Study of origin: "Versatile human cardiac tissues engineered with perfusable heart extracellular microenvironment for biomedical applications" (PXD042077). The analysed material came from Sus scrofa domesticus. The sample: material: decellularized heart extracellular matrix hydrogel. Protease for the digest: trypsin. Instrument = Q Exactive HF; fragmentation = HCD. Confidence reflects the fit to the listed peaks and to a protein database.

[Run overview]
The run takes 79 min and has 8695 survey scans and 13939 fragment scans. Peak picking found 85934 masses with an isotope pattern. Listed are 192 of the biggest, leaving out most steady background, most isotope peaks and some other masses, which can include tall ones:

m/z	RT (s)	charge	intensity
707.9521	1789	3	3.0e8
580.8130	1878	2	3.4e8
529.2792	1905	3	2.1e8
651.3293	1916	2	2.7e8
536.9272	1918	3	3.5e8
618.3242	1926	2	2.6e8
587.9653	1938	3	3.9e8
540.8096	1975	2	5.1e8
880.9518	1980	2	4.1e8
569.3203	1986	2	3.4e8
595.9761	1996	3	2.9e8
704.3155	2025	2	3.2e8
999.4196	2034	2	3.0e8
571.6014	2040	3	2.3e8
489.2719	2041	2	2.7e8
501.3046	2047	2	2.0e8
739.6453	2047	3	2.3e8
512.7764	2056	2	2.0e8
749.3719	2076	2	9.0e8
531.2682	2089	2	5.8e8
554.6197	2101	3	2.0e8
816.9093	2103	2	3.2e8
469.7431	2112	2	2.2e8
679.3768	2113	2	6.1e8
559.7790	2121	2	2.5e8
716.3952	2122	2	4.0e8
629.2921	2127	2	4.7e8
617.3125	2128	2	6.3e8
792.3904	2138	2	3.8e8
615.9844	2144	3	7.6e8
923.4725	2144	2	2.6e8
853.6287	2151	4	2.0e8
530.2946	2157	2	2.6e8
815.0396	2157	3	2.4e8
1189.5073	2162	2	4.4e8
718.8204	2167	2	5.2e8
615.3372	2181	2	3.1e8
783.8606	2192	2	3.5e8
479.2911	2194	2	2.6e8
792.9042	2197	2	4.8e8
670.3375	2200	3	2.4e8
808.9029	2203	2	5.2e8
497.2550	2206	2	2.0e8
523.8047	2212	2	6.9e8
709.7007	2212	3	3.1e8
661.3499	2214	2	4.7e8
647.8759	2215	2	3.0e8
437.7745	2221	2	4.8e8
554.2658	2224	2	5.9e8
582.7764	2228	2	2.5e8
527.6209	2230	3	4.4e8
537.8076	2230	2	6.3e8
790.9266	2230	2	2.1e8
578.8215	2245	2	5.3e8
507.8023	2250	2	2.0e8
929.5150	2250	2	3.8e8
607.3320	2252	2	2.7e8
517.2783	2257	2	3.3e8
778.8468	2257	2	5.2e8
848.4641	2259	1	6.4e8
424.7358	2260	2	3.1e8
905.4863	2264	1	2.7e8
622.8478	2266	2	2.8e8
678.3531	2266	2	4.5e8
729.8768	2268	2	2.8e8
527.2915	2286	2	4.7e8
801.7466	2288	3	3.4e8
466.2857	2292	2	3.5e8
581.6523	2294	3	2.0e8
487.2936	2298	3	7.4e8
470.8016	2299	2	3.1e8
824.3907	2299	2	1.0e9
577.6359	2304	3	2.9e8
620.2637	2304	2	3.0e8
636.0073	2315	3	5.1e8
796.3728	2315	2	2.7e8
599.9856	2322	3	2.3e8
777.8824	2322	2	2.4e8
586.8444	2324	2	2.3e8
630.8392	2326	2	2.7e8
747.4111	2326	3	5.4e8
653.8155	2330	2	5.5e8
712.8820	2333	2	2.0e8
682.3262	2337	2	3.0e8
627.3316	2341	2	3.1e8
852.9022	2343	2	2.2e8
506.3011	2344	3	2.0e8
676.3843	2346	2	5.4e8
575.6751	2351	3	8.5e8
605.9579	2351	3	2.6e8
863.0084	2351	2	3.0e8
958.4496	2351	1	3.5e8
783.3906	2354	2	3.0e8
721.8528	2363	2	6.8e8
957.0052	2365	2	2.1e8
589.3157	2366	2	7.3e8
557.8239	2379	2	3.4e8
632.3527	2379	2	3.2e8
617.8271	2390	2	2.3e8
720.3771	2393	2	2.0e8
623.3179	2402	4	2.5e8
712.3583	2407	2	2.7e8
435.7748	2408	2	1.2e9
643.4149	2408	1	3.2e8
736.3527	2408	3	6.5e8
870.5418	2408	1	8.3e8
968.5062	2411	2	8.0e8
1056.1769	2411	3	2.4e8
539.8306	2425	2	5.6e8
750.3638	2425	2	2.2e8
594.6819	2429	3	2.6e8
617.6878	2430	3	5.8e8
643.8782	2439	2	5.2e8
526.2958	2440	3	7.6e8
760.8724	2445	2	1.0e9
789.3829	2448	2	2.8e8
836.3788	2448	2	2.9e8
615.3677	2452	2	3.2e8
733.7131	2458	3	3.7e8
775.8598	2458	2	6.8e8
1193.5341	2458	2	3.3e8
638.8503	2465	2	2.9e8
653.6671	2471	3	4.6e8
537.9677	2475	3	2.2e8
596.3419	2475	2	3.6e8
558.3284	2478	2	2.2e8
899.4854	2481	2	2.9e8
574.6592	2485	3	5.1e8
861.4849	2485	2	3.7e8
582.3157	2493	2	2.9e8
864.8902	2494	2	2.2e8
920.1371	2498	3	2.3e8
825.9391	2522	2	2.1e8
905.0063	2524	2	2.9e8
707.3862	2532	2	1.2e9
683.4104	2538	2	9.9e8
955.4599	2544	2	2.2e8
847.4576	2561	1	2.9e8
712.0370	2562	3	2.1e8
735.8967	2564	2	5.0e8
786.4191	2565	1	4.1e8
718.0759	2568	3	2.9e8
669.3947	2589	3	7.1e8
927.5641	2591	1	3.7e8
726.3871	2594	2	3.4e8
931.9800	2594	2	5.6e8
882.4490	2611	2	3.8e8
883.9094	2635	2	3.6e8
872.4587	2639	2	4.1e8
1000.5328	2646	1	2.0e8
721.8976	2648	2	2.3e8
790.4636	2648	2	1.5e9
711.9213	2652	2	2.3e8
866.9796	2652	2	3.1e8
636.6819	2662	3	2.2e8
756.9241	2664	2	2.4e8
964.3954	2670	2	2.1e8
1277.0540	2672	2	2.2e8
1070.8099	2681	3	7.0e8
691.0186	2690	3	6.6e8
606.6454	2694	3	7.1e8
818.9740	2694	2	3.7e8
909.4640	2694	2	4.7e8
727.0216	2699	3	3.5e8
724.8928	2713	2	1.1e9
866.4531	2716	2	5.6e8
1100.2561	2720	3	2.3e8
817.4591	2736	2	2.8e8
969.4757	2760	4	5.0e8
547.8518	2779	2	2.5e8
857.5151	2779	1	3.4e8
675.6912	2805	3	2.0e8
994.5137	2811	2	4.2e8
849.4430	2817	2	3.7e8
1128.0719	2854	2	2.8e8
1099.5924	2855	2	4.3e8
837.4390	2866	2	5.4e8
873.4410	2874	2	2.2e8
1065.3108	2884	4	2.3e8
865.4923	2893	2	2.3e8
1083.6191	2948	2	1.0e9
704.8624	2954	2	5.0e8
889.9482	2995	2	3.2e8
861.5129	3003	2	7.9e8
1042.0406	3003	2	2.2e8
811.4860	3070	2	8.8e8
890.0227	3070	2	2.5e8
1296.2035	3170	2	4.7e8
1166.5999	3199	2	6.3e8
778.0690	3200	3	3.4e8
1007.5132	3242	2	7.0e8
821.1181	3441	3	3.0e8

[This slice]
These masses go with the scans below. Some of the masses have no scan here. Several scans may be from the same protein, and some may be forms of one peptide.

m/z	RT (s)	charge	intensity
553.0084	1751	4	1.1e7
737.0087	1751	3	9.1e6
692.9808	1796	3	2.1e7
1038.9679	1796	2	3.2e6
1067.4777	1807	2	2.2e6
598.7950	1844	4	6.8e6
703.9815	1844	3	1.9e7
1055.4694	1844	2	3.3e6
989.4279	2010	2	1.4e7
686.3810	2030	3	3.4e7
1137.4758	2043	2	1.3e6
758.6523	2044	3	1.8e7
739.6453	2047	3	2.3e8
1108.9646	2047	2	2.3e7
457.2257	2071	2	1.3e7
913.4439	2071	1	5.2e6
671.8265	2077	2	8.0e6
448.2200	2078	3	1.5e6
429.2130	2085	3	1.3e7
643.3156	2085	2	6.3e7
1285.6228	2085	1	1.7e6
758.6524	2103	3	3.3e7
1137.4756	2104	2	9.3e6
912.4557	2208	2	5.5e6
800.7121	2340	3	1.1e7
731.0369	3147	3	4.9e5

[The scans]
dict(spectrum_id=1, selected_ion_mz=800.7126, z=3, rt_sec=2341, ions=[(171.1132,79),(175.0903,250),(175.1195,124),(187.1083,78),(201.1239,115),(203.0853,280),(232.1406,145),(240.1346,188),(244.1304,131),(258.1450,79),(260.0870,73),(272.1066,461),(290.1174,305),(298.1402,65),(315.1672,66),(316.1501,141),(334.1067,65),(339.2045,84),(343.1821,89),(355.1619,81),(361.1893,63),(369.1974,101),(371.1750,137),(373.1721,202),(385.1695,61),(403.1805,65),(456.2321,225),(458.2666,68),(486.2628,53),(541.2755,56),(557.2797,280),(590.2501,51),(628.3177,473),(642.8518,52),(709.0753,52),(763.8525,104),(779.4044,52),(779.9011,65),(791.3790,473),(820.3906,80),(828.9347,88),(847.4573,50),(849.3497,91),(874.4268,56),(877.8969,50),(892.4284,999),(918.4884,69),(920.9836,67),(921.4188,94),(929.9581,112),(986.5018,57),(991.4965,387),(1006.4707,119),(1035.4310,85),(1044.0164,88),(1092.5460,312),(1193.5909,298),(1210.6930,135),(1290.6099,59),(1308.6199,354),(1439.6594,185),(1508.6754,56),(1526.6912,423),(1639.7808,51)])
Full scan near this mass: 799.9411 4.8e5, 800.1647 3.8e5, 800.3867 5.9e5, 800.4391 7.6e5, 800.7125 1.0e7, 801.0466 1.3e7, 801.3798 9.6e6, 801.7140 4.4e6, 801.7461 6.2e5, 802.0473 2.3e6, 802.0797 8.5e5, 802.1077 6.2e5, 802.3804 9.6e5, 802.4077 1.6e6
Rank 1: MASVGLSDISMDTTVTYATSHGR
Match probability: 99%
Alternatives: nothing close
Protein: Basement membrane-specific heparan sulfate proteoglycan core protein (A0A481BCW8)
Fragment matches: y1 +R at 175.1195; y2 +G at 232.1406; y3 +H at 369.1974; y4 +S at 456.2321; y5 +T at 557.2797; y6 +A at 628.3177; y7 +Y at 791.3790; y8 +T at 892.4284; y9 +V at 991.4965; y10 +T at 1092.5460; y11 +T at 1193.5909; y12 +D at 1308.6199; y13 +M at 1439.6594; y14 +S at 1526.6912; y14^2 at 763.8525; y15 +I at 1639.7808; y15^2 at 820.3906; y16^2 +D at 877.8969; y17^2 +S at 921.4188; y19^2 +GL at 1006.4707; b2 +MA at 203.0853; b3 +S at 290.1174; b9 at 874.4268; y12-H2O at 1290.6099; b3-H2O at 272.1066; b4-H2O at 371.1750; b6-H2O at 541.2755; a2 at 175.0903; int(GL) at 171.1132; int(SV) at 187.1083; int(LS) at 201.1239; int(ASV-H2O) at 240.1346; int(SVG) at 244.1304; int(ASV) at 258.1450; int(LSD-H2O) at 298.1402; int(ASVG) at 315.1672; int(LSD) at 316.1501; int(SMD) at 334.1067; int(GLSD) at 373.1721; int(SDIS) at 403.1805

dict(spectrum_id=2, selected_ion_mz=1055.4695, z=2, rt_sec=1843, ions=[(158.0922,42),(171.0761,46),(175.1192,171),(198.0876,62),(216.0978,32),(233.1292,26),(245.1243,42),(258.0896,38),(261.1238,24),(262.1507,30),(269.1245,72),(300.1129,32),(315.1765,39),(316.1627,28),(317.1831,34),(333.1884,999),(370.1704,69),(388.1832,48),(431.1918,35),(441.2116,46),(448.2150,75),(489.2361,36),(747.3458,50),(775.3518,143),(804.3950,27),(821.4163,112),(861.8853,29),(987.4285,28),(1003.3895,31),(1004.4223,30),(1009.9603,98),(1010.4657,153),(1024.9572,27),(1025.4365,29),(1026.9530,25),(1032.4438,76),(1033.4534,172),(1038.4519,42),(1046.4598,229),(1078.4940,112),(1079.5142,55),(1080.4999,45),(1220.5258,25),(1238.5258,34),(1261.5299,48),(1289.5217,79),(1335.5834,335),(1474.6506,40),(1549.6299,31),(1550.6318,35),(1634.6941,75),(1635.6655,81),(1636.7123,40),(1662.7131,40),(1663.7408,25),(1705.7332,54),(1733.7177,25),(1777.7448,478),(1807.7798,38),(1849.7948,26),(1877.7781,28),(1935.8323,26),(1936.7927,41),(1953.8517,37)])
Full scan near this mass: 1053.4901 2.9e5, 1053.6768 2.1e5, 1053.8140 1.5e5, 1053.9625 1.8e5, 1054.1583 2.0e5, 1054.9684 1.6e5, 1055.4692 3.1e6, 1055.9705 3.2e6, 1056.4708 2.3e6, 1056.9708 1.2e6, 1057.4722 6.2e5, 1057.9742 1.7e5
Rank 1: (+57.02)-GTATAC(+57.02)RPC(+57.02)PC(+57.02)PYIDASR
Match probability: 65%
Alternatives: none of these 35%
Protein: Basement membrane-specific heparan sulfate proteoglycan core protein (A0A481BCW8), if the peptide is right
Fragment matches: y1 +R at 175.1192; y2 +S at 262.1507; y3 +A at 333.1884; y4 +D at 448.2150; y7 +PYI at 821.4163; y9 +PC(+57.02) at 1078.4940; y10 +C(+57.02) at 1238.5258; y11 +P at 1335.5834; y14^2 +AC(+57.02)R at 861.8853; b2 +(+57.02)-GT at 216.0978; b4 +AT at 388.1832; b7 +AC(+57.02)R at 775.3518; b9 +PC(+57.02) at 1032.4438; b11 +PC(+57.02) at 1289.5217; b13 +PY at 1549.6299; b14 +I at 1662.7131; b15 +D at 1777.7448; b17 +AS at 1935.8323; y1-NH3 at 158.0922; y2-NH3 at 245.1243; y3-H2O at 315.1765; y3-NH3 at 316.1627; y4-NH3 at 431.1918; y7-NH3 at 804.3950; y10-H2O at 1220.5258; y12-NH3 at 1474.6506; y13-NH3 at 1634.6941; y14-NH3 at 1705.7332; b2-H2O at 198.0876; b3-H2O at 269.1245; b4-H2O at 370.1704; b5-H2O at 441.2116; a11 at 1261.5299; prec-H2O^2 at 1046.4598; int(PY-CO) at 233.1292; int(PC(+57.02)) at 258.0896; int(PY) at 261.1238; int(PYID) at 489.2361; b13 isotope at 1550.6318

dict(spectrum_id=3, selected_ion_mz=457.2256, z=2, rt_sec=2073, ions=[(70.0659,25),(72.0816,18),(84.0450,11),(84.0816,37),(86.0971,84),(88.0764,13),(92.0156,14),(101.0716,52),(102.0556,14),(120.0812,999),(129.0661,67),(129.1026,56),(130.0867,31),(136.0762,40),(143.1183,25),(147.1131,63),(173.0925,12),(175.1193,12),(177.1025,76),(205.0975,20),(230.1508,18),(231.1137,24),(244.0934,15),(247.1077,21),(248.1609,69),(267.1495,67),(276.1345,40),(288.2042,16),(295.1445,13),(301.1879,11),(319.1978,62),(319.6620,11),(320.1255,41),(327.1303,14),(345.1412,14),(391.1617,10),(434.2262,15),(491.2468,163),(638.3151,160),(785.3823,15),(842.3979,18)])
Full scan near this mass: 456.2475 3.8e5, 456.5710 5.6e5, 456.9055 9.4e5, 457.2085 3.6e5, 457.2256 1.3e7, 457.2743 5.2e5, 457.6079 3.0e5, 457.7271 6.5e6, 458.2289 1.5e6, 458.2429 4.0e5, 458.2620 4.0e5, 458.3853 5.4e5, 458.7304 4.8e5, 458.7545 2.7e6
Rank 1: AGFFGDATK
Match probability: 99%
Alternatives: nothing close
Protein: Basement membrane-specific heparan sulfate proteoglycan core protein (A0A481BCW8)
Fragment matches: y1 +K at 147.1131; y2 +T at 248.1609; y3 +A at 319.1978; y4 +D at 434.2262; y5 +G at 491.2468; y6 +F at 638.3151; y6^2 at 319.6620; y7 +F at 785.3823; y8 +G at 842.3979; b2 +AG at 129.0661; b3 +F at 276.1345; y1-H2O at 129.1026; y1-NH3 at 130.0867; y2-H2O at 230.1508; y3-H2O at 301.1879; a2 at 101.0716; int(AT) at 173.0925; int(GF-CO) at 177.1025; int(GF) at 205.0975; int(GDA) at 244.0934; int(FF-CO) at 267.1495; int(FF) at 295.1445; int(FGD) at 320.1255; int(GDAT) at 345.1412; int(FGDA) at 391.1617; imm(K-NH3) at 84.0816; imm(F) at 120.0812

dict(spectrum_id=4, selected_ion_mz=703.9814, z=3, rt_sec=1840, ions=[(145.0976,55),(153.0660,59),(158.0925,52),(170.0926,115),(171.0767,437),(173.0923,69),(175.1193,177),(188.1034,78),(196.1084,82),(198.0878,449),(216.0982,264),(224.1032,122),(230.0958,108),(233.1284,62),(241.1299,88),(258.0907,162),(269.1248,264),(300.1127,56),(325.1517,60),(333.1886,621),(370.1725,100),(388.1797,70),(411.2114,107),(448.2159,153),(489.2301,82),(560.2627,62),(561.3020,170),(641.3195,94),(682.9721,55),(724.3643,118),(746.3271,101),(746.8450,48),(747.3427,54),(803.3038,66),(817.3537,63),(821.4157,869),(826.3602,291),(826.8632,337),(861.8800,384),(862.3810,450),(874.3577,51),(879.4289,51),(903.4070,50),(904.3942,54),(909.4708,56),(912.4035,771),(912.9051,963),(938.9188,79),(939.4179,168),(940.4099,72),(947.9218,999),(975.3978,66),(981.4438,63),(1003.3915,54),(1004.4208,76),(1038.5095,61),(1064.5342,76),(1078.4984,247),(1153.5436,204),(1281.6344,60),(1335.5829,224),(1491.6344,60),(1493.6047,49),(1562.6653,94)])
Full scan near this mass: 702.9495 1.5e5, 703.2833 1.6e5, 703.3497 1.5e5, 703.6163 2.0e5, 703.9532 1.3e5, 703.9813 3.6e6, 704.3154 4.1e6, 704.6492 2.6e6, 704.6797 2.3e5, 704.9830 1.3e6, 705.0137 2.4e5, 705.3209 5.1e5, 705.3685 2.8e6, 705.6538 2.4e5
Rank 1: (+57.02)-GTATAC(+57.02)RPC(+57.02)PC(+57.02)PYIDASR
Match probability: 70%
Alternatives: none of these 30%
Protein: Basement membrane-specific heparan sulfate proteoglycan core protein (A0A481BCW8), if the peptide is right
Fragment matches: y1 +R at 175.1193; y3 +AS at 333.1886; y4 +D at 448.2159; y5 +I at 561.3020; y6 +Y at 724.3643; y7 +P at 821.4157; y7^2 at 411.2114; y8 +C(+57.02) at 981.4438; y9 +P at 1078.4984; y11 +PC(+57.02) at 1335.5829; y13^2 +C(+57.02)R at 826.3602; y14^2 +A at 861.8800; y15^2 +T at 912.4035; y16^2 +A at 947.9218; b2 +(+57.02)-GT at 216.0982; b4 +AT at 388.1797; y1-NH3 at 158.0925; y13-H2O^2 at 817.3537; y16-H2O^2 at 938.9188; b2-H2O at 198.0878; b3-H2O at 269.1248; b4-H2O at 370.1725; a2 at 188.1034; int(TA-CO) at 145.0976; int(TA) at 173.0923; int(PC(+57.02)-CO) at 230.0958; int(PC(+57.02)) at 258.0907; y13^2 isotope at 826.8632; y14^2 isotope at 862.3810; y15^2 isotope at 912.9051; y16-H2O^2 isotope at 939.4179

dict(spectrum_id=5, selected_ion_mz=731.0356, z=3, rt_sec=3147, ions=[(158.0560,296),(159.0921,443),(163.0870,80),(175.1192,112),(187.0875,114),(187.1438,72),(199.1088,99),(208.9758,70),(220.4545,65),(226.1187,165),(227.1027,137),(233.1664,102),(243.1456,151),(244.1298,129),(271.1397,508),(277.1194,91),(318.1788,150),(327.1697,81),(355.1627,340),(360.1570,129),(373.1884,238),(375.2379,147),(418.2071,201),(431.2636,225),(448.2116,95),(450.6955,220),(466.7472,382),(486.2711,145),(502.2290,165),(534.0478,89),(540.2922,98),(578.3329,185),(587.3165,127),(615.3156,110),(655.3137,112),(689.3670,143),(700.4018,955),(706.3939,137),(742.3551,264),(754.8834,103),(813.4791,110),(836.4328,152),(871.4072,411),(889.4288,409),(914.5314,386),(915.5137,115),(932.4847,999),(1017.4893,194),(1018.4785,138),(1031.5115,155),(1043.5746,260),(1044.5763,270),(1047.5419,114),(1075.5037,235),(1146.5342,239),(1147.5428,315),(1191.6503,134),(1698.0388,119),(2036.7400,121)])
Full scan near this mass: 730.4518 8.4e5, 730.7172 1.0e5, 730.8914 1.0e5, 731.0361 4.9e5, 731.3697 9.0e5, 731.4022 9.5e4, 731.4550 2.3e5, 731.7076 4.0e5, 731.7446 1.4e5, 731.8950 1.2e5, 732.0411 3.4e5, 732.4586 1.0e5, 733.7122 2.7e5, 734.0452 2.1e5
Rank 1: (+43.01)-FLVHDSFWALPEQFLGNK
Match probability: 80%
Alternatives: none of these 20%
Protein: Basement membrane-specific heparan sulfate proteoglycan core protein (A0A481BCW8), if the peptide is right
Fragment matches: y3 +GNK at 318.1788; y4 +L at 431.2636; y5 +F at 578.3329; y6 +Q at 706.3939; y8 +PE at 932.4847; y8^2 at 466.7472; b4 at 540.2922; b5 +D at 655.3137; b6 +S at 742.3551; b7 +F at 889.4288; b8 +W at 1075.5037; b9 +A at 1146.5342; y2-H2O at 243.1456; y2-NH3 at 244.1298; y6-NH3 at 689.3670; b7-H2O at 871.4072; a1 at 163.0870; a3 at 375.2379; int(PEQ) at 355.1627; int(PEQF) at 502.2290; int(PEQFL) at 615.3156; imm(W) at 159.0921; b9 isotope at 1147.5428

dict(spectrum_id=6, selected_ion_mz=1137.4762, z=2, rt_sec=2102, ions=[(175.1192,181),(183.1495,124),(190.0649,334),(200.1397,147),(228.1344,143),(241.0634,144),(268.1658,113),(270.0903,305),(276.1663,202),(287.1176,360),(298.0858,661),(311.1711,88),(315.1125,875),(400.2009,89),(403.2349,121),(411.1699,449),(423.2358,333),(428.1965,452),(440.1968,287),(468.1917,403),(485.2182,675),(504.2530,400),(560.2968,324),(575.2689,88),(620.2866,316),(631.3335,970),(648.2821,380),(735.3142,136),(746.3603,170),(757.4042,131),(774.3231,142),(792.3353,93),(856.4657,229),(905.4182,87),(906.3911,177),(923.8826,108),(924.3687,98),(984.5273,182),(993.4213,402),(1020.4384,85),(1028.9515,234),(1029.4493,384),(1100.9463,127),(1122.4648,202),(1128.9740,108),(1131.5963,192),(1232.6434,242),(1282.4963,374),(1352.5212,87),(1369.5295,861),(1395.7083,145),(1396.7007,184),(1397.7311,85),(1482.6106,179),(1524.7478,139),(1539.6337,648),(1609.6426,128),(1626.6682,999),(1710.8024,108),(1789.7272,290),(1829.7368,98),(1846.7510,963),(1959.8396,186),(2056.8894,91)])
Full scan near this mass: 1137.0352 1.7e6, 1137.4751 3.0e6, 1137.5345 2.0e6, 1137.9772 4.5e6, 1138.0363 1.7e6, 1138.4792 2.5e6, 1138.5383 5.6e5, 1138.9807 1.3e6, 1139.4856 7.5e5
Rank 1: (+57.02)-C(+57.02)PIGYSGLSC(+57.02)ESC(+57.02)DAHFTR
Match probability: 90%
Alternatives: nothing close
Protein: Basement membrane-specific heparan sulfate proteoglycan core protein (A0A481BCW8)
Fragment matches: y1 +R at 175.1192; y2 +T at 276.1663; y3 +F at 423.2358; y4 +H at 560.2968; y5 +A at 631.3335; y6 +D at 746.3603; y7 +C(+57.02) at 906.3911; y8 +S at 993.4213; y9 +E at 1122.4648; y10 +C(+57.02) at 1282.4963; y11 +S at 1369.5295; y12 +L at 1482.6106; y13 +G at 1539.6337; y14 +S at 1626.6682; y15 +Y at 1789.7272; y16 +G at 1846.7510; y16^2 at 923.8826; y17 +I at 1959.8396; y18 +P at 2056.8894; y18^2 at 1028.9515; b2 +(+57.02)-C(+57.02)P at 315.1125; b3 +I at 428.1965; b4 +G at 485.2182; b5 +Y at 648.2821; b6 +S at 735.3142; b7 +G at 792.3353; b8 +L at 905.4182; y14-NH3 at 1609.6426; y16-NH3 at 1829.7368; y18-NH3^2 at 1020.4384; b7-H2O at 774.3231; a1 at 190.0649; a2 at 287.1176; a3 at 400.2009; a5 at 620.2866; int(PIG) at 268.1658; y18^2 isotope at 1029.4493

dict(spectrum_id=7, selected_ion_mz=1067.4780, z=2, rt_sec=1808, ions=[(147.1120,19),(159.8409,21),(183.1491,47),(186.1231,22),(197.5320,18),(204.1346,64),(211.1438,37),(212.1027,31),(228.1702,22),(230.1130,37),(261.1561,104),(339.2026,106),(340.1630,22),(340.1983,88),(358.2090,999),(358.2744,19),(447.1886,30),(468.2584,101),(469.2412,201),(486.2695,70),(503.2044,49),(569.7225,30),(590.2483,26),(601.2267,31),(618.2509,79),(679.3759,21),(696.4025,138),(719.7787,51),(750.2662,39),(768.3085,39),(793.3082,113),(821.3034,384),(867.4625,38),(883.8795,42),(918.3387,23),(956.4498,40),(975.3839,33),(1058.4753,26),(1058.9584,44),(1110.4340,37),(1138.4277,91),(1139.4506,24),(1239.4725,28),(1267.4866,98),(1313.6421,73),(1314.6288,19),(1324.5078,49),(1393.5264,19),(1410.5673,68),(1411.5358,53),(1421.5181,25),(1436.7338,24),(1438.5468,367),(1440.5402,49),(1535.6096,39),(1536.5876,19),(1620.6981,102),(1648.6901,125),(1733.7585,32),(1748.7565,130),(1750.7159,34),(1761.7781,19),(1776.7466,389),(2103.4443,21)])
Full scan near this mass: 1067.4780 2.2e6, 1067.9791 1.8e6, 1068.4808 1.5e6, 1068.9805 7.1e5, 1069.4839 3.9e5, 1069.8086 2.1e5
Rank 1: (+57.02)-RC(+57.02)ESC(+57.02)APGYEGNPIQPGGK
Match probability: 55%
Alternatives: RC(+57.02)E(+57.02)SC(+57.02)APGYEGNPIQPGGK 10%; none of these 35%
These differ only in where the modification sits.
Protein: Basement membrane-specific heparan sulfate proteoglycan core protein (A0A481BCW8), if the peptide is right
Fragment matches for the first candidate: y1 +K at 147.1120; y2 +G at 204.1346; y3 +G at 261.1561; y4 +P at 358.2090; y5 +Q at 486.2695; y7 +PI at 696.4025; y9 +GN at 867.4625; y13 at 1313.6421; b3 +(+57.02)-RC(+57.02)E at 503.2044; b5 +SC(+57.02) at 750.2662; b6 +A at 821.3034; b8 +PG at 975.3839; b9 +Y at 1138.4277; b9^2 at 569.7225; b10 +E at 1267.4866; b11 +G at 1324.5078; b12 +N at 1438.5468; b12^2 at 719.7787; b13 +P at 1535.6096; b13^2 at 768.3085; b14 +I at 1648.6901; b15 +Q at 1776.7466; y2-H2O at 186.1231; y4-H2O at 340.1983; y5-NH3 at 469.2412; y7-NH3 at 679.3759; b12-NH3 at 1421.5181; a6 at 793.3082; a14 at 1620.6981; a15 at 1748.7565; prec-H2O^2 at 1058.4753; prec-NH3^2 at 1058.9584; int(PI-CO) at 183.1491; int(PI) at 211.1438; int(NP) at 212.1027; int(PIQ) at 339.2026; int(QPGG) at 340.1630; int(PGYE) at 447.1886; int(PGYEGN) at 618.2509

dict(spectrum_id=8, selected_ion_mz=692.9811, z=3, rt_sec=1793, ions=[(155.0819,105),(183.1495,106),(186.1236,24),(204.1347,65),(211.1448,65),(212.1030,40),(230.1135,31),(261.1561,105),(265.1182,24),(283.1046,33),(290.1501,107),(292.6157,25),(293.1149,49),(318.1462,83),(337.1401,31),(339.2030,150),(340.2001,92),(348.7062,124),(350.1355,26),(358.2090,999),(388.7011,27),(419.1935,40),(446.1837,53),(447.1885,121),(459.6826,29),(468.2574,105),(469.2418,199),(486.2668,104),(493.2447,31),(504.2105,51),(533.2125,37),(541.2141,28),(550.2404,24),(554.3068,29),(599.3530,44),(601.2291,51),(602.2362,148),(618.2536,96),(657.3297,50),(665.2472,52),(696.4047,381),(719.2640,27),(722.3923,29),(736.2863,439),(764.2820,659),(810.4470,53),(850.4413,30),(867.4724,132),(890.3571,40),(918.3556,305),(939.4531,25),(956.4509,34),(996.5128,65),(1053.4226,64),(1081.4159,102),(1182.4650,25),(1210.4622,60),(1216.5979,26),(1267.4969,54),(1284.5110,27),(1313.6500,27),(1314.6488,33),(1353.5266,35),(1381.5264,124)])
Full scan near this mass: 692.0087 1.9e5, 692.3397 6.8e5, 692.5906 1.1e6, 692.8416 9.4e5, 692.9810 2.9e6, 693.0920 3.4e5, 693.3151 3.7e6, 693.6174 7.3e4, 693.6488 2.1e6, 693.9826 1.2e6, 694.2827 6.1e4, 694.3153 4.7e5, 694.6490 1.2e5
Rank 1: RC(+57.02)ESC(+57.02)APGYEGNPIQPGGK
Match probability: 99%
Alternatives: nothing close
Protein: Basement membrane-specific heparan sulfate proteoglycan core protein (A0A481BCW8)
Fragment matches: y2 +GK at 204.1347; y3 +G at 261.1561; y4 +P at 358.2090; y5 +Q at 486.2668; y6 +I at 599.3530; y7 +P at 696.4047; y7^2 at 348.7062; y8 +N at 810.4470; y9 +G at 867.4724; y10 +E at 996.5128; y12 +GY at 1216.5979; y13 +P at 1313.6500; y13^2 at 657.3297; b3 +RC(+57.02)E at 446.1837; b4 +S at 533.2125; b6 +C(+57.02)A at 764.2820; b8 +PG at 918.3556; b8^2 at 459.6826; b9 +Y at 1081.4159; b9^2 at 541.2141; b10 +E at 1210.4622; b12 +GN at 1381.5264; y2-H2O at 186.1236; y4-H2O at 340.2001; y5-NH3 at 469.2418; y9-NH3 at 850.4413; a6 at 736.2863; a8 at 890.3571; a9 at 1053.4226; a10 at 1182.4650; a12 at 1353.5266; int(PG) at 155.0819; int(PI-CO) at 183.1495; int(PI) at 211.1448; int(NP) at 212.1030; int(YE-CO) at 265.1182; int(YE) at 293.1149; int(PGY) at 318.1462; int(PIQ) at 339.2030; int(GYE) at 350.1355; int(PGYE) at 447.1885; int(PGYEG) at 504.2105; int(PGYEGN) at 618.2536; y13 isotope at 1314.6488

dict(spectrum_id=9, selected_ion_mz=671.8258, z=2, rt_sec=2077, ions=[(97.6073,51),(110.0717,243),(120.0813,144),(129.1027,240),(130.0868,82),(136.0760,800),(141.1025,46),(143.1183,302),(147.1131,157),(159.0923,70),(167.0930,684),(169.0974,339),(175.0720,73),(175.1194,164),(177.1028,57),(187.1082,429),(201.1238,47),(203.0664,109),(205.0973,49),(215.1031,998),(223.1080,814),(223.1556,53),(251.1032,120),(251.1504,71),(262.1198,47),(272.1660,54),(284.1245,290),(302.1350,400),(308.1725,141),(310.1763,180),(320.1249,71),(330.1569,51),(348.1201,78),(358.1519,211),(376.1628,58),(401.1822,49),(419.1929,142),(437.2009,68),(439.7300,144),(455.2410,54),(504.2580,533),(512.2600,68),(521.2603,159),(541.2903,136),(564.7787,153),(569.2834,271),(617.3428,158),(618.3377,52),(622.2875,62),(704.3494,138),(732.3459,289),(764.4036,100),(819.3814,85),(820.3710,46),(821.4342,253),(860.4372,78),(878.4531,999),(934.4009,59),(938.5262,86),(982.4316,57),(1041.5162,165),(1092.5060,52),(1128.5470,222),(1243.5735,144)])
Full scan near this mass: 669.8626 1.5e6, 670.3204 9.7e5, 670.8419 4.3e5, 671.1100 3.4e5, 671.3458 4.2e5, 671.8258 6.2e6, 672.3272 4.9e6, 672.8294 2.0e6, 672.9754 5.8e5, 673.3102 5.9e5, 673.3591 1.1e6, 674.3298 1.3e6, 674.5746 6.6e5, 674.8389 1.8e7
Rank 1: VDSYGGFLH(+57.02)YK
Match probability: 90%
Alternatives: nothing close
Protein: Basement membrane-specific heparan sulfate proteoglycan core protein (A0A481BCW8)
Fragment matches: y1 +K at 147.1131; y2 +Y at 310.1763; y3 +H(+57.02) at 504.2580; y4 +L at 617.3428; y5 +F at 764.4036; y6 +G at 821.4342; y7 +G at 878.4531; y7^2 at 439.7300; y8 +Y at 1041.5162; y8^2 at 521.2603; y9 +S at 1128.5470; y9^2 at 564.7787; y10 +D at 1243.5735; y10^2 at 622.2875; b2 +VD at 215.1031; b3 +S at 302.1350; y1-H2O at 129.1027; y1-NH3 at 130.0868; b3-H2O at 284.1245; a2 at 187.1082; int(DS-CO) at 175.0720; int(GF-CO) at 177.1028; int(DS) at 203.0664; int(GF) at 205.0973; int(SY-CO) at 223.1080; int(SY) at 251.1032; int(GGF) at 262.1198; int(LH(+57.02)) at 308.1725; int(H(+57.02)Y-CO) at 330.1569; int(H(+57.02)Y) at 358.1519; int(FLH(+57.02)) at 455.2410; int(GFLH(+57.02)) at 512.2600; imm(H) at 110.0717; imm(F) at 120.0813; imm(Y) at 136.0760

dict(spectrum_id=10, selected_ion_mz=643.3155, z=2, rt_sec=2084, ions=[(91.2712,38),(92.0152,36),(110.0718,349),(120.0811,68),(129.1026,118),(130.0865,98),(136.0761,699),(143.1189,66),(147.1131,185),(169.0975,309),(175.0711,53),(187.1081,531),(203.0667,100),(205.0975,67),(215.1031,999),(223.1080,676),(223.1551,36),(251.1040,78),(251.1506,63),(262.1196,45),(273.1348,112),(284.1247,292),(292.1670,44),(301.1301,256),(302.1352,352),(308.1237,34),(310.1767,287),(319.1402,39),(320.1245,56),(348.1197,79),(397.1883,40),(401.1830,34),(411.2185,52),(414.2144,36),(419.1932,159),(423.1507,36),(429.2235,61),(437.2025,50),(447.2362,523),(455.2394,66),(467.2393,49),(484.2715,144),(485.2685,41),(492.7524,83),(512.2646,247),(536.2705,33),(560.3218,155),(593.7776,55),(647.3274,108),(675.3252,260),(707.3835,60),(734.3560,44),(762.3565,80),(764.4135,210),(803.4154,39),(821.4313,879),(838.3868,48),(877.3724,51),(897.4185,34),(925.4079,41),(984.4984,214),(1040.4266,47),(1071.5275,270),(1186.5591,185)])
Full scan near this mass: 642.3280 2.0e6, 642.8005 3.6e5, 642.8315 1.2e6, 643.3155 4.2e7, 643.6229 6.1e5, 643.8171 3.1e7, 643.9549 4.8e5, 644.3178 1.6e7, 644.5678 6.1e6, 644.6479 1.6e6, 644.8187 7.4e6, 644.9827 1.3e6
Relative to scan 9, the neutral mass is about 57.02 Da lighter. The peaks in common include that scan's b2, b3, y1 and y2. Shifted by that mass: scan 9's y3 to 447.2362, y4 to 560.3218, y5 to 707.3835, y6 to 764.4135, y7 to 821.4313.
Rank 1: VDSYGGFLHYK
Match probability: 99%
Alternatives: nothing close
Protein: Basement membrane-specific heparan sulfate proteoglycan core protein (A0A481BCW8)
Fragment matches: y1 +K at 147.1131; y2 +Y at 310.1767; y3 +H at 447.2362; y4 +L at 560.3218; y5 +F at 707.3835; y6 +G at 764.4135; y7 +G at 821.4313; y7^2 at 411.2185; y8 +Y at 984.4984; y8^2 at 492.7524; y9 +S at 1071.5275; y9^2 at 536.2705; y10 +D at 1186.5591; y10^2 at 593.7776; b2 +VD at 215.1031; b3 +S at 302.1352; y1-H2O at 129.1026; y1-NH3 at 130.0865; y2-H2O at 292.1670; y3-H2O at 429.2235; b3-H2O at 284.1247; a2 at 187.1081; int(DS-CO) at 175.0711; int(DS) at 203.0667; int(GF) at 205.0975; int(SY-CO) at 223.1080; int(LH-CO) at 223.1551; int(SY) at 251.1040; int(LH) at 251.1506; int(GGF) at 262.1196; int(HY-CO) at 273.1348; int(HY) at 301.1301; int(SYG) at 308.1237; int(LHY) at 414.2144; int(DSYG) at 423.1507; int(GFLH) at 455.2394; imm(H) at 110.0718; imm(F) at 120.0811; imm(Y) at 136.0761

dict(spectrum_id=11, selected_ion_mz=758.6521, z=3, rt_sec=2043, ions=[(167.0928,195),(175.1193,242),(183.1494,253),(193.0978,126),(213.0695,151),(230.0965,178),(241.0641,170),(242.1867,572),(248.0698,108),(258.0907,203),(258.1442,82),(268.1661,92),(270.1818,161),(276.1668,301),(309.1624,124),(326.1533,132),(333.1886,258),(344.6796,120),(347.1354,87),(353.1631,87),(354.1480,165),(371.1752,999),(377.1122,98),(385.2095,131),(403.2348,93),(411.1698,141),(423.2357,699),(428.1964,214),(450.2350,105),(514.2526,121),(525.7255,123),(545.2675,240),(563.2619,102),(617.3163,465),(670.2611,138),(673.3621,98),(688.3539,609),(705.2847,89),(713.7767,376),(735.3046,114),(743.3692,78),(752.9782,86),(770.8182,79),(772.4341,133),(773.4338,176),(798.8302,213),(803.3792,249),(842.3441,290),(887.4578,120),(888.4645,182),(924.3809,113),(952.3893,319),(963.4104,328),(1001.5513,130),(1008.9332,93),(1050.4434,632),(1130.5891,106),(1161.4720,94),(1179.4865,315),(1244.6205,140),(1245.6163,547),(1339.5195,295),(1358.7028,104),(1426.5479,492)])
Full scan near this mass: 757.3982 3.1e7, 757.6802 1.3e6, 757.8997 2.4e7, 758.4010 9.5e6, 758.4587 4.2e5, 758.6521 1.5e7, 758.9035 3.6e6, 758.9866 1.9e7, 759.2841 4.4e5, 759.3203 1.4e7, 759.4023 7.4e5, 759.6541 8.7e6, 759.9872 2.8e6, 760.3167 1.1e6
Same neutral mass as scan 6, at another charge. A modification may sit on another residue here, which would move the fragments between the two sites. Shared peaks include that scan's y1, y2 and y3.
Rank 1: C(+57.02)PIGYSGLSC(+57.02)ESC(+57.02)DAH(+57.02)FTR
Match probability: 90%
Alternatives: nothing close
Protein: Basement membrane-specific heparan sulfate proteoglycan core protein (A0A481BCW8)
Fragment matches: y1 +R at 175.1193; y2 +T at 276.1668; y3 +F at 423.2357; y4 +H(+57.02) at 617.3163; y4^2 at 309.1624; y5 +A at 688.3539; y5^2 at 344.6796; y6 +D at 803.3792; y7 +C(+57.02) at 963.4104; y8 +S at 1050.4434; y8^2 at 525.7255; y9 +E at 1179.4865; y10 +C(+57.02) at 1339.5195; y10^2 at 670.2611; y11 +S at 1426.5479; y11^2 at 713.7767; y13^2 +GL at 798.8302; y14^2 +S at 842.3441; y16^2 +GY at 952.3893; y17^2 +I at 1008.9332; b2 +C(+57.02)P at 258.0907; b3 +I at 371.1752; b4 +G at 428.1964; y9-H2O at 1161.4720; b3-H2O at 353.1631; a2 at 230.0965; prec-NH3^3 at 752.9782; int(SC(+57.02)) at 248.0698; int(SGL) at 258.1442; int(PIG) at 268.1661; int(SC(+57.02)E) at 377.1122

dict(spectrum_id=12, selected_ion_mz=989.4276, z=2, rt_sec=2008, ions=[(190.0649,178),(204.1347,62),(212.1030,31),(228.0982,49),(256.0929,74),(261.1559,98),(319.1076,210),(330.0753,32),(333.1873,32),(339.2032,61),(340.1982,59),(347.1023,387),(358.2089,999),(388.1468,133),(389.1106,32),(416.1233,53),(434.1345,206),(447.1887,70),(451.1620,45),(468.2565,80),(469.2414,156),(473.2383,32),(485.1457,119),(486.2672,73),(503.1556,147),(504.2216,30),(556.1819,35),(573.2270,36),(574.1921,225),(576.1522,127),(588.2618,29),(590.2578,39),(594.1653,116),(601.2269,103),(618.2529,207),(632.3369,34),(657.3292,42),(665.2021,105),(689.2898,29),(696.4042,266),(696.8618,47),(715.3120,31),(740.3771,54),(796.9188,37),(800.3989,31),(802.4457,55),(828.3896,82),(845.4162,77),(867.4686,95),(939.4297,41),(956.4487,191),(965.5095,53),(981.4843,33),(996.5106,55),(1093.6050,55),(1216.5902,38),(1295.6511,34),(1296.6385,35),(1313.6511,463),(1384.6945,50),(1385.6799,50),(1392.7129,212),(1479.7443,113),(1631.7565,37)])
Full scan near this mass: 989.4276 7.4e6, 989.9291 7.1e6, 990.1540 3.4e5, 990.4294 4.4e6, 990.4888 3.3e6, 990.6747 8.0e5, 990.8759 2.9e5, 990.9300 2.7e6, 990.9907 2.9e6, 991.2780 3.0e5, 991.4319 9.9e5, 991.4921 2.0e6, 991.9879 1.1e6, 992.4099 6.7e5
Compared with scan 8, this peptide measures about 99.08 Da lighter. Recurring here: that scan's y4, y5, y7, y9, y10, y12, y13 and y13^2. Moved by the same mass: that scan's b3 to 347.1023 (b2 here), b4 to 434.1345 (b3 here), b6 to 665.2021 (b5 here).
Rank 1: (+57.02)-C(+57.02)ESC(+57.02)APGYEGNPIQPGGK
Match probability: 75%
Alternatives: none of these 25%
Protein: Basement membrane-specific heparan sulfate proteoglycan core protein (A0A481BCW8), if the peptide is right
Fragment matches: y2 +GK at 204.1347; y3 +G at 261.1559; y4 +P at 358.2089; y5 +Q at 486.2672; y7 +PI at 696.4042; y9 +GN at 867.4686; y10 +E at 996.5106; y12 +GY at 1216.5902; y13 +P at 1313.6511; y13^2 at 657.3292; y14 +A at 1384.6945; y16 +SC(+57.02) at 1631.7565; b2 +(+57.02)-C(+57.02)E at 347.1023; b3 +S at 434.1345; b4 +C(+57.02) at 594.1653; b5 +A at 665.2021; y4-H2O at 340.1982; y5-NH3 at 469.2414; b3-H2O at 416.1233; b4-H2O at 576.1522; a1 at 190.0649; a2 at 319.1076; int(NP) at 212.1030; int(PIQ) at 339.2032; int(PGYE) at 447.1887; int(PGYEGN) at 618.2529

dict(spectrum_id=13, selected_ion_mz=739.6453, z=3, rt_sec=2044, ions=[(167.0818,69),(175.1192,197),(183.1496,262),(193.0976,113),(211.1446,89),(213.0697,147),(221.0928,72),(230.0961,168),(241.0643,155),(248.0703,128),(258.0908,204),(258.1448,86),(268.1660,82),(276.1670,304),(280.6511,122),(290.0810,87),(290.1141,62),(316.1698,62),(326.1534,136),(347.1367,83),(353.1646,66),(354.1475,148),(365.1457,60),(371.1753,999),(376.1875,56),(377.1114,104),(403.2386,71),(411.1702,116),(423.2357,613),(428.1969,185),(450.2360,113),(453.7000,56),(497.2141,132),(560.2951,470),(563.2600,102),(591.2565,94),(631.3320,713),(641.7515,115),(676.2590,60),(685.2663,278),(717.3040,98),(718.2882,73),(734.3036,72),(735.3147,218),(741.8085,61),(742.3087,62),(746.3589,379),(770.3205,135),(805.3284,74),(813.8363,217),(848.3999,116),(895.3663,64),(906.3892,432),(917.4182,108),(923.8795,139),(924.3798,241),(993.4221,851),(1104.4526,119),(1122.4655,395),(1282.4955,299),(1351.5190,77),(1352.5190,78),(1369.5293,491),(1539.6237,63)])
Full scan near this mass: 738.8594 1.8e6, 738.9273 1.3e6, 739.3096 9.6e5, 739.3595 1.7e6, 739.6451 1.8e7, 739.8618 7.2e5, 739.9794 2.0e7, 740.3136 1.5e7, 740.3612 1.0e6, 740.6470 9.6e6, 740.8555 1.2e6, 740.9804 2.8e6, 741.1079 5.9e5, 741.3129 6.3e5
Compared with scan 11, this peptide measures about 57.02 Da lighter. Recurring here: that scan's b2, b3, b4, y1, y2 and y3. Moved by the same mass, divided by the ion's charge: scan 11's y4 to 560.2951, y4^2 to 280.6511, y5 to 631.3320, y5^2 to 316.1698, y6 to 746.3589.
Rank 1: C(+57.02)PIGYSGLSC(+57.02)ESC(+57.02)DAHFTR
Match probability: 99%
Alternatives: nothing close
Protein: Basement membrane-specific heparan sulfate proteoglycan core protein (A0A481BCW8)
Fragment matches: y1 +R at 175.1192; y2 +T at 276.1670; y3 +F at 423.2357; y4 +H at 560.2951; y4^2 at 280.6511; y5 +A at 631.3320; y5^2 at 316.1698; y6 +D at 746.3589; y7 +C(+57.02) at 906.3892; y7^2 at 453.7000; y8 +S at 993.4221; y8^2 at 497.2141; y9 +E at 1122.4655; y10 +C(+57.02) at 1282.4955; y10^2 at 641.7515; y11 +S at 1369.5293; y11^2 at 685.2663; y12^2 +L at 741.8085; y13 +G at 1539.6237; y13^2 at 770.3205; y14^2 +S at 813.8363; y15^2 +Y at 895.3663; y16^2 +G at 923.8795; b2 +C(+57.02)P at 258.0908; b3 +I at 371.1753; b4 +G at 428.1969; b5 +Y at 591.2565; b7 +SG at 735.3147; b8 +L at 848.3999; y9-H2O at 1104.4526; y11-H2O at 1351.5190; y11-H2O^2 at 676.2590; y14-NH3^2 at 805.3284; b3-H2O at 353.1646; b7-H2O at 717.3040; b9-H2O at 917.4182; a2 at 230.0961; int(PI-CO) at 183.1496; int(GY-CO) at 193.0976; int(PI) at 211.1446; int(GY) at 221.0928; int(SC(+57.02)) at 248.0703; int(SGL) at 258.1448; int(PIG) at 268.1660; int(C(+57.02)E) at 290.0810; int(GYSG) at 365.1457; int(SC(+57.02)E) at 377.1114; y12^2 isotope at 742.3087; y16^2 isotope at 924.3798; y11-H2O isotope at 1352.5190

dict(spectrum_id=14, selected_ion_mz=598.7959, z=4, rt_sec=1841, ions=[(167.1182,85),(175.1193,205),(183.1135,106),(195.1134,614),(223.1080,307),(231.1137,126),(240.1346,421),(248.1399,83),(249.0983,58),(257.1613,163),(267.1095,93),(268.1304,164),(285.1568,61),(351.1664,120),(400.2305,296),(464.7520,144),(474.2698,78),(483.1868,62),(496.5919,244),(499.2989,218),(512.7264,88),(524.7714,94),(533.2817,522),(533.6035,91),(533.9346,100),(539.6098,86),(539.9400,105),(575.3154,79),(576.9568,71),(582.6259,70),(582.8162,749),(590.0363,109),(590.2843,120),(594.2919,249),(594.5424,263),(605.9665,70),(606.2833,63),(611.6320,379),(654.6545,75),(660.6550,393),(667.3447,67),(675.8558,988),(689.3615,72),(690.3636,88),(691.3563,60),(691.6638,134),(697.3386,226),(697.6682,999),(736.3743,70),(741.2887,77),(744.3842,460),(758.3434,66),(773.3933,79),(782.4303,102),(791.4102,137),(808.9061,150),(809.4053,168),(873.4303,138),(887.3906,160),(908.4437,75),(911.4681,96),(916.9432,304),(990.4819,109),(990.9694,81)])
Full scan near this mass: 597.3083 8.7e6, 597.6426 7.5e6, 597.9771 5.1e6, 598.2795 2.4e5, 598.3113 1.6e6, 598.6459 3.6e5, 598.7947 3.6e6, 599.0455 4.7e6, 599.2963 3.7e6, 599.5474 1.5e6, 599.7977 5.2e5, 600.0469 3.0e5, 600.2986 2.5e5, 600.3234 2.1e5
Rank 1: (+57.02)-QVQFSEEHWVHESGRPVQR
Match probability: 50%
Alternatives: none of these 50%
Protein: Basement membrane-specific heparan sulfate proteoglycan core protein (A0A481BCW8), if the peptide is right
Fragment matches: y1 +R at 175.1193; y4 +PVQ at 499.2989; y7^2 +SGR at 400.2305; y8^2 +E at 464.7520; y9^2 +H at 533.2817; y10^2 +V at 582.8162; y11^2 +W at 675.8558; y12^2 +H at 744.3842; y12^3 at 496.5919; y13^2 +E at 808.9061; y13^3 at 539.6098; y14^2 +E at 873.4303; y14^3 at 582.6259; y15^2 +S at 916.9432; y15^3 at 611.6320; y16^2 +F at 990.4819; y16^3 at 660.6550; b2 +(+57.02)-QV at 285.1568; b17^3 at 697.3386; y7-NH3 at 782.4303; y8-NH3 at 911.4681; y9-NH3^2 at 524.7714; y11-NH3^2 at 667.3447; b2-NH3 at 268.1304; b6-H2O at 758.3434; b7-H2O at 887.3906; b8-H2O^2 at 512.7264; a2 at 257.1613; prec-H2O^4 at 594.2919; prec-NH3^4 at 594.5424; int(EH-H2O) at 249.0983; int(EH) at 267.1095; int(SEEH) at 483.1868; y13^3 isotope at 539.9400; y13^2 isotope at 809.4053

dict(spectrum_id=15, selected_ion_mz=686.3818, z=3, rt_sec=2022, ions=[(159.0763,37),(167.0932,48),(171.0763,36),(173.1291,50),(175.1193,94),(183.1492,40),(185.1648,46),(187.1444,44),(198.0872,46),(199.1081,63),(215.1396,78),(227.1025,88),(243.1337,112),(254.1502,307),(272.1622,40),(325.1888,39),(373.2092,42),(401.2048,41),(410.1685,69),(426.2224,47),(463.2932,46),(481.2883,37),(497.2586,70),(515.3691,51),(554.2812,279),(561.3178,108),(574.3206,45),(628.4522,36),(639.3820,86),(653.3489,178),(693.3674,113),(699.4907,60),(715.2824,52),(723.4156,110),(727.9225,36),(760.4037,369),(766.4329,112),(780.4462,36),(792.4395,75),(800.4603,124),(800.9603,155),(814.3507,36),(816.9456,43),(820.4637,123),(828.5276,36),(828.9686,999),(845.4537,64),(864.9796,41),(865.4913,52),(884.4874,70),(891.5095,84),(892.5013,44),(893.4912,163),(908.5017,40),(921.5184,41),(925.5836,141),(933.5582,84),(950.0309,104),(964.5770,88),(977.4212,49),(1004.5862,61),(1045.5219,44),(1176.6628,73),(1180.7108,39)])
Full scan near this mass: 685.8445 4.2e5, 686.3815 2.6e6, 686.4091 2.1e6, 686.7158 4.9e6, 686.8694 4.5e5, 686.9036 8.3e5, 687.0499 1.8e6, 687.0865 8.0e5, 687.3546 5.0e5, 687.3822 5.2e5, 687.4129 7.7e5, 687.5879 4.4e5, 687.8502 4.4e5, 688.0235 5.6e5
Rank 1: GTLEPVQRPDVVLVGAGH(+57.02)R
Match probability: 75%
Alternatives: none of these 25%
Protein: Basement membrane-specific heparan sulfate proteoglycan core protein (A0A481BCW8), if the peptide is right
Fragment matches: y1 +R at 175.1193; y3 +GH(+57.02) at 426.2224; y4 +A at 497.2586; y5 +G at 554.2812; y6 +V at 653.3489; y7 +L at 766.4329; y8 +V at 865.4913; y9 +V at 964.5770; y11 +PD at 1176.6628; y14^2 +VQR at 780.4462; y15^2 +P at 828.9686; y16^2 +E at 893.4912; y17^2 +L at 950.0309; b2 +GT at 159.0763; b3 +L at 272.1622; b4 +E at 401.2048; y15-NH3^2 at 820.4637; y16-H2O^2 at 884.4874; b3-H2O at 254.1502; a4 at 373.2092; int(TL-CO) at 187.1444; int(EP-CO) at 199.1081; int(TL) at 215.1396; int(EP) at 227.1025; int(LE) at 243.1337; int(PVQ) at 325.1888; int(PVQR) at 481.2883; int(PVQRPD) at 693.3674

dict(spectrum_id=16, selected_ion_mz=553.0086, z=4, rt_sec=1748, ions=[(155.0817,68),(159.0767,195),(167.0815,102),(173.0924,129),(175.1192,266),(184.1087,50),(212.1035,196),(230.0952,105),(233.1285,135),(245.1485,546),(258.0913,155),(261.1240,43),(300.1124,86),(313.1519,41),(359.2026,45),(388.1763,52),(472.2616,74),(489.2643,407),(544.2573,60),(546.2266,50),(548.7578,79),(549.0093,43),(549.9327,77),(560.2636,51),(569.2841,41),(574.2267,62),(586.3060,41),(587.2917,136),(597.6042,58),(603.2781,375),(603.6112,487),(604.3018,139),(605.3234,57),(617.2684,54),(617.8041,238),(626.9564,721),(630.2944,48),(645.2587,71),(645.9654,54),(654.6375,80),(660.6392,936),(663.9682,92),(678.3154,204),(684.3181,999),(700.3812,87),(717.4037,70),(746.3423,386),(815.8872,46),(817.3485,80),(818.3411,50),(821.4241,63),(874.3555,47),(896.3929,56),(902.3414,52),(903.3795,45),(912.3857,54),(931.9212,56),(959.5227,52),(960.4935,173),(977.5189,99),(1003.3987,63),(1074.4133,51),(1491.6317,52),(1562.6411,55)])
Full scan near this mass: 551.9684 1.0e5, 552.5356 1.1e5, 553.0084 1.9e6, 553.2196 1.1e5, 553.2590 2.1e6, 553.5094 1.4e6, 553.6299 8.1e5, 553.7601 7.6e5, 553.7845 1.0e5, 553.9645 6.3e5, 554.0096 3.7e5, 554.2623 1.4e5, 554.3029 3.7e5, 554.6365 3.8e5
Rank 1: GTATAC(+57.02)RPC(+57.02)PC(+57.02)PYIDASRR
Match probability: 99%
Alternatives: nothing close
Protein: Basement membrane-specific heparan sulfate proteoglycan core protein (A0A481BCW8)
Fragment matches: y1 +R at 175.1192; y4^2 +ASR at 245.1485; y6 +ID at 717.4037; y6^2 at 359.2026; y8 +PY at 977.5189; y8^2 at 489.2643; y10^2 +PC(+57.02) at 617.8041; y12^2 +PC(+57.02) at 746.3423; y13^3 +R at 549.9327; y14^3 +C(+57.02) at 603.2781; y15^3 +A at 626.9564; y16^3 +T at 660.6392; y17^3 +A at 684.3181; b2 +GT at 159.0767; b16^2 at 896.3929; y4-NH3 at 472.2616; y5-H2O at 586.3060; y5-NH3 at 587.2917; y6-NH3 at 700.3812; y8-NH3 at 960.4935; y13-NH3^2 at 815.8872; b3-H2O at 212.1035; b4-H2O at 313.1519; int(TA-H2O) at 155.0817; int(TA) at 173.0924; int(PC(+57.02)-CO) at 230.0952; int(PY-CO) at 233.1285; int(PC(+57.02)) at 258.0913; int(PY) at 261.1240; int(AC(+57.02)R) at 388.1763; int(C(+57.02)RPC(+57.02)) at 574.2267; y14^3 isotope at 603.6112

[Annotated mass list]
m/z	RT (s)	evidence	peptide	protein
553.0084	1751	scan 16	GTATAC(+57.02)RPC(+57.02)PC(+57.02)PYIDASRR	Basement membrane-specific heparan sulfate proteoglycan core protein (A0A481BCW8)
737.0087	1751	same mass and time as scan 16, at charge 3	GTATAC(+57.02)RPC(+57.02)PC(+57.02)PYIDASRR	Basement membrane-specific heparan sulfate proteoglycan core protein (A0A481BCW8)
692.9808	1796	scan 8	RC(+57.02)ESC(+57.02)APGYEGNPIQPGGK	Basement membrane-specific heparan sulfate proteoglycan core protein (A0A481BCW8)
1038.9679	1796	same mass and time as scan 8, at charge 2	RC(+57.02)ESC(+57.02)APGYEGNPIQPGGK	Basement membrane-specific heparan sulfate proteoglycan core protein (A0A481BCW8)
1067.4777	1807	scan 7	(+57.02)-RC(+57.02)ESC(+57.02)APGYEGNPIQPGGK (uncertain)	Basement membrane-specific heparan sulfate proteoglycan core protein (A0A481BCW8), if the peptide is right
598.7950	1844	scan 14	(+57.02)-QVQFSEEHWVHESGRPVQR (only a guess)	Basement membrane-specific heparan sulfate proteoglycan core protein (A0A481BCW8), if the peptide is right
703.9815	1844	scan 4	(+57.02)-GTATAC(+57.02)RPC(+57.02)PC(+57.02)PYIDASR (uncertain)	Basement membrane-specific heparan sulfate proteoglycan core protein (A0A481BCW8), if the peptide is right
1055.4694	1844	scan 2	(+57.02)-GTATAC(+57.02)RPC(+57.02)PC(+57.02)PYIDASR (uncertain)	Basement membrane-specific heparan sulfate proteoglycan core protein (A0A481BCW8), if the peptide is right
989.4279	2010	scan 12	(+57.02)-C(+57.02)ESC(+57.02)APGYEGNPIQPGGK (uncertain)	Basement membrane-specific heparan sulfate proteoglycan core protein (A0A481BCW8), if the peptide is right
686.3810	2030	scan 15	GTLEPVQRPDVVLVGAGH(+57.02)R (uncertain)	Basement membrane-specific heparan sulfate proteoglycan core protein (A0A481BCW8), if the peptide is right
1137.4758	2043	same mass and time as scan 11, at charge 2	C(+57.02)PIGYSGLSC(+57.02)ESC(+57.02)DAH(+57.02)FTR	Basement membrane-specific heparan sulfate proteoglycan core protein (A0A481BCW8)
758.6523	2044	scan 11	C(+57.02)PIGYSGLSC(+57.02)ESC(+57.02)DAH(+57.02)FTR	Basement membrane-specific heparan sulfate proteoglycan core protein (A0A481BCW8)
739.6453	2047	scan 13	C(+57.02)PIGYSGLSC(+57.02)ESC(+57.02)DAHFTR	Basement membrane-specific heparan sulfate proteoglycan core protein (A0A481BCW8)
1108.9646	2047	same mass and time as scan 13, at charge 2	C(+57.02)PIGYSGLSC(+57.02)ESC(+57.02)DAHFTR	Basement membrane-specific heparan sulfate proteoglycan core protein (A0A481BCW8)
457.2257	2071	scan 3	AGFFGDATK	Basement membrane-specific heparan sulfate proteoglycan core protein (A0A481BCW8)
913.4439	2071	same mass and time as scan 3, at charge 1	AGFFGDATK	Basement membrane-specific heparan sulfate proteoglycan core protein (A0A481BCW8)
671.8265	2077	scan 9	VDSYGGFLH(+57.02)YK	Basement membrane-specific heparan sulfate proteoglycan core protein (A0A481BCW8)
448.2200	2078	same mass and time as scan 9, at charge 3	VDSYGGFLH(+57.02)YK	Basement membrane-specific heparan sulfate proteoglycan core protein (A0A481BCW8)
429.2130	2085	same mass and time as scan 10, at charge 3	VDSYGGFLHYK	Basement membrane-specific heparan sulfate proteoglycan core protein (A0A481BCW8)
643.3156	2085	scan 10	VDSYGGFLHYK	Basement membrane-specific heparan sulfate proteoglycan core protein (A0A481BCW8)
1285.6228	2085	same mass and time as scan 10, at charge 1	VDSYGGFLHYK	Basement membrane-specific heparan sulfate proteoglycan core protein (A0A481BCW8)
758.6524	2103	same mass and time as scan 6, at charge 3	(+57.02)-C(+57.02)PIGYSGLSC(+57.02)ESC(+57.02)DAHFTR	Basement membrane-specific heparan sulfate proteoglycan core protein (A0A481BCW8)
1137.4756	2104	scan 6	(+57.02)-C(+57.02)PIGYSGLSC(+57.02)ESC(+57.02)DAHFTR	Basement membrane-specific heparan sulfate proteoglycan core protein (A0A481BCW8)
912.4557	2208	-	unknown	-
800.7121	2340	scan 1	MASVGLSDISMDTTVTYATSHGR	Basement membrane-specific heparan sulfate proteoglycan core protein (A0A481BCW8)
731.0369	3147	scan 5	(+43.01)-FLVHDSFWALPEQFLGNK (uncertain)	Basement membrane-specific heparan sulfate proteoglycan core protein (A0A481BCW8), if the peptide is right

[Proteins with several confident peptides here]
- Scans 1, 3, 6, 8, 9, 10, 11, 13 and 16: 6 peptides of Basement membrane-specific heparan sulfate proteoglycan core protein (A0A481BCW8). These scans cover residues 610-620, 705-727, 736-754, 800-827 and 853-871 of its 4403 residues. Scans 2, 4, 5, 7, 12, 14 and 15 may belong here too.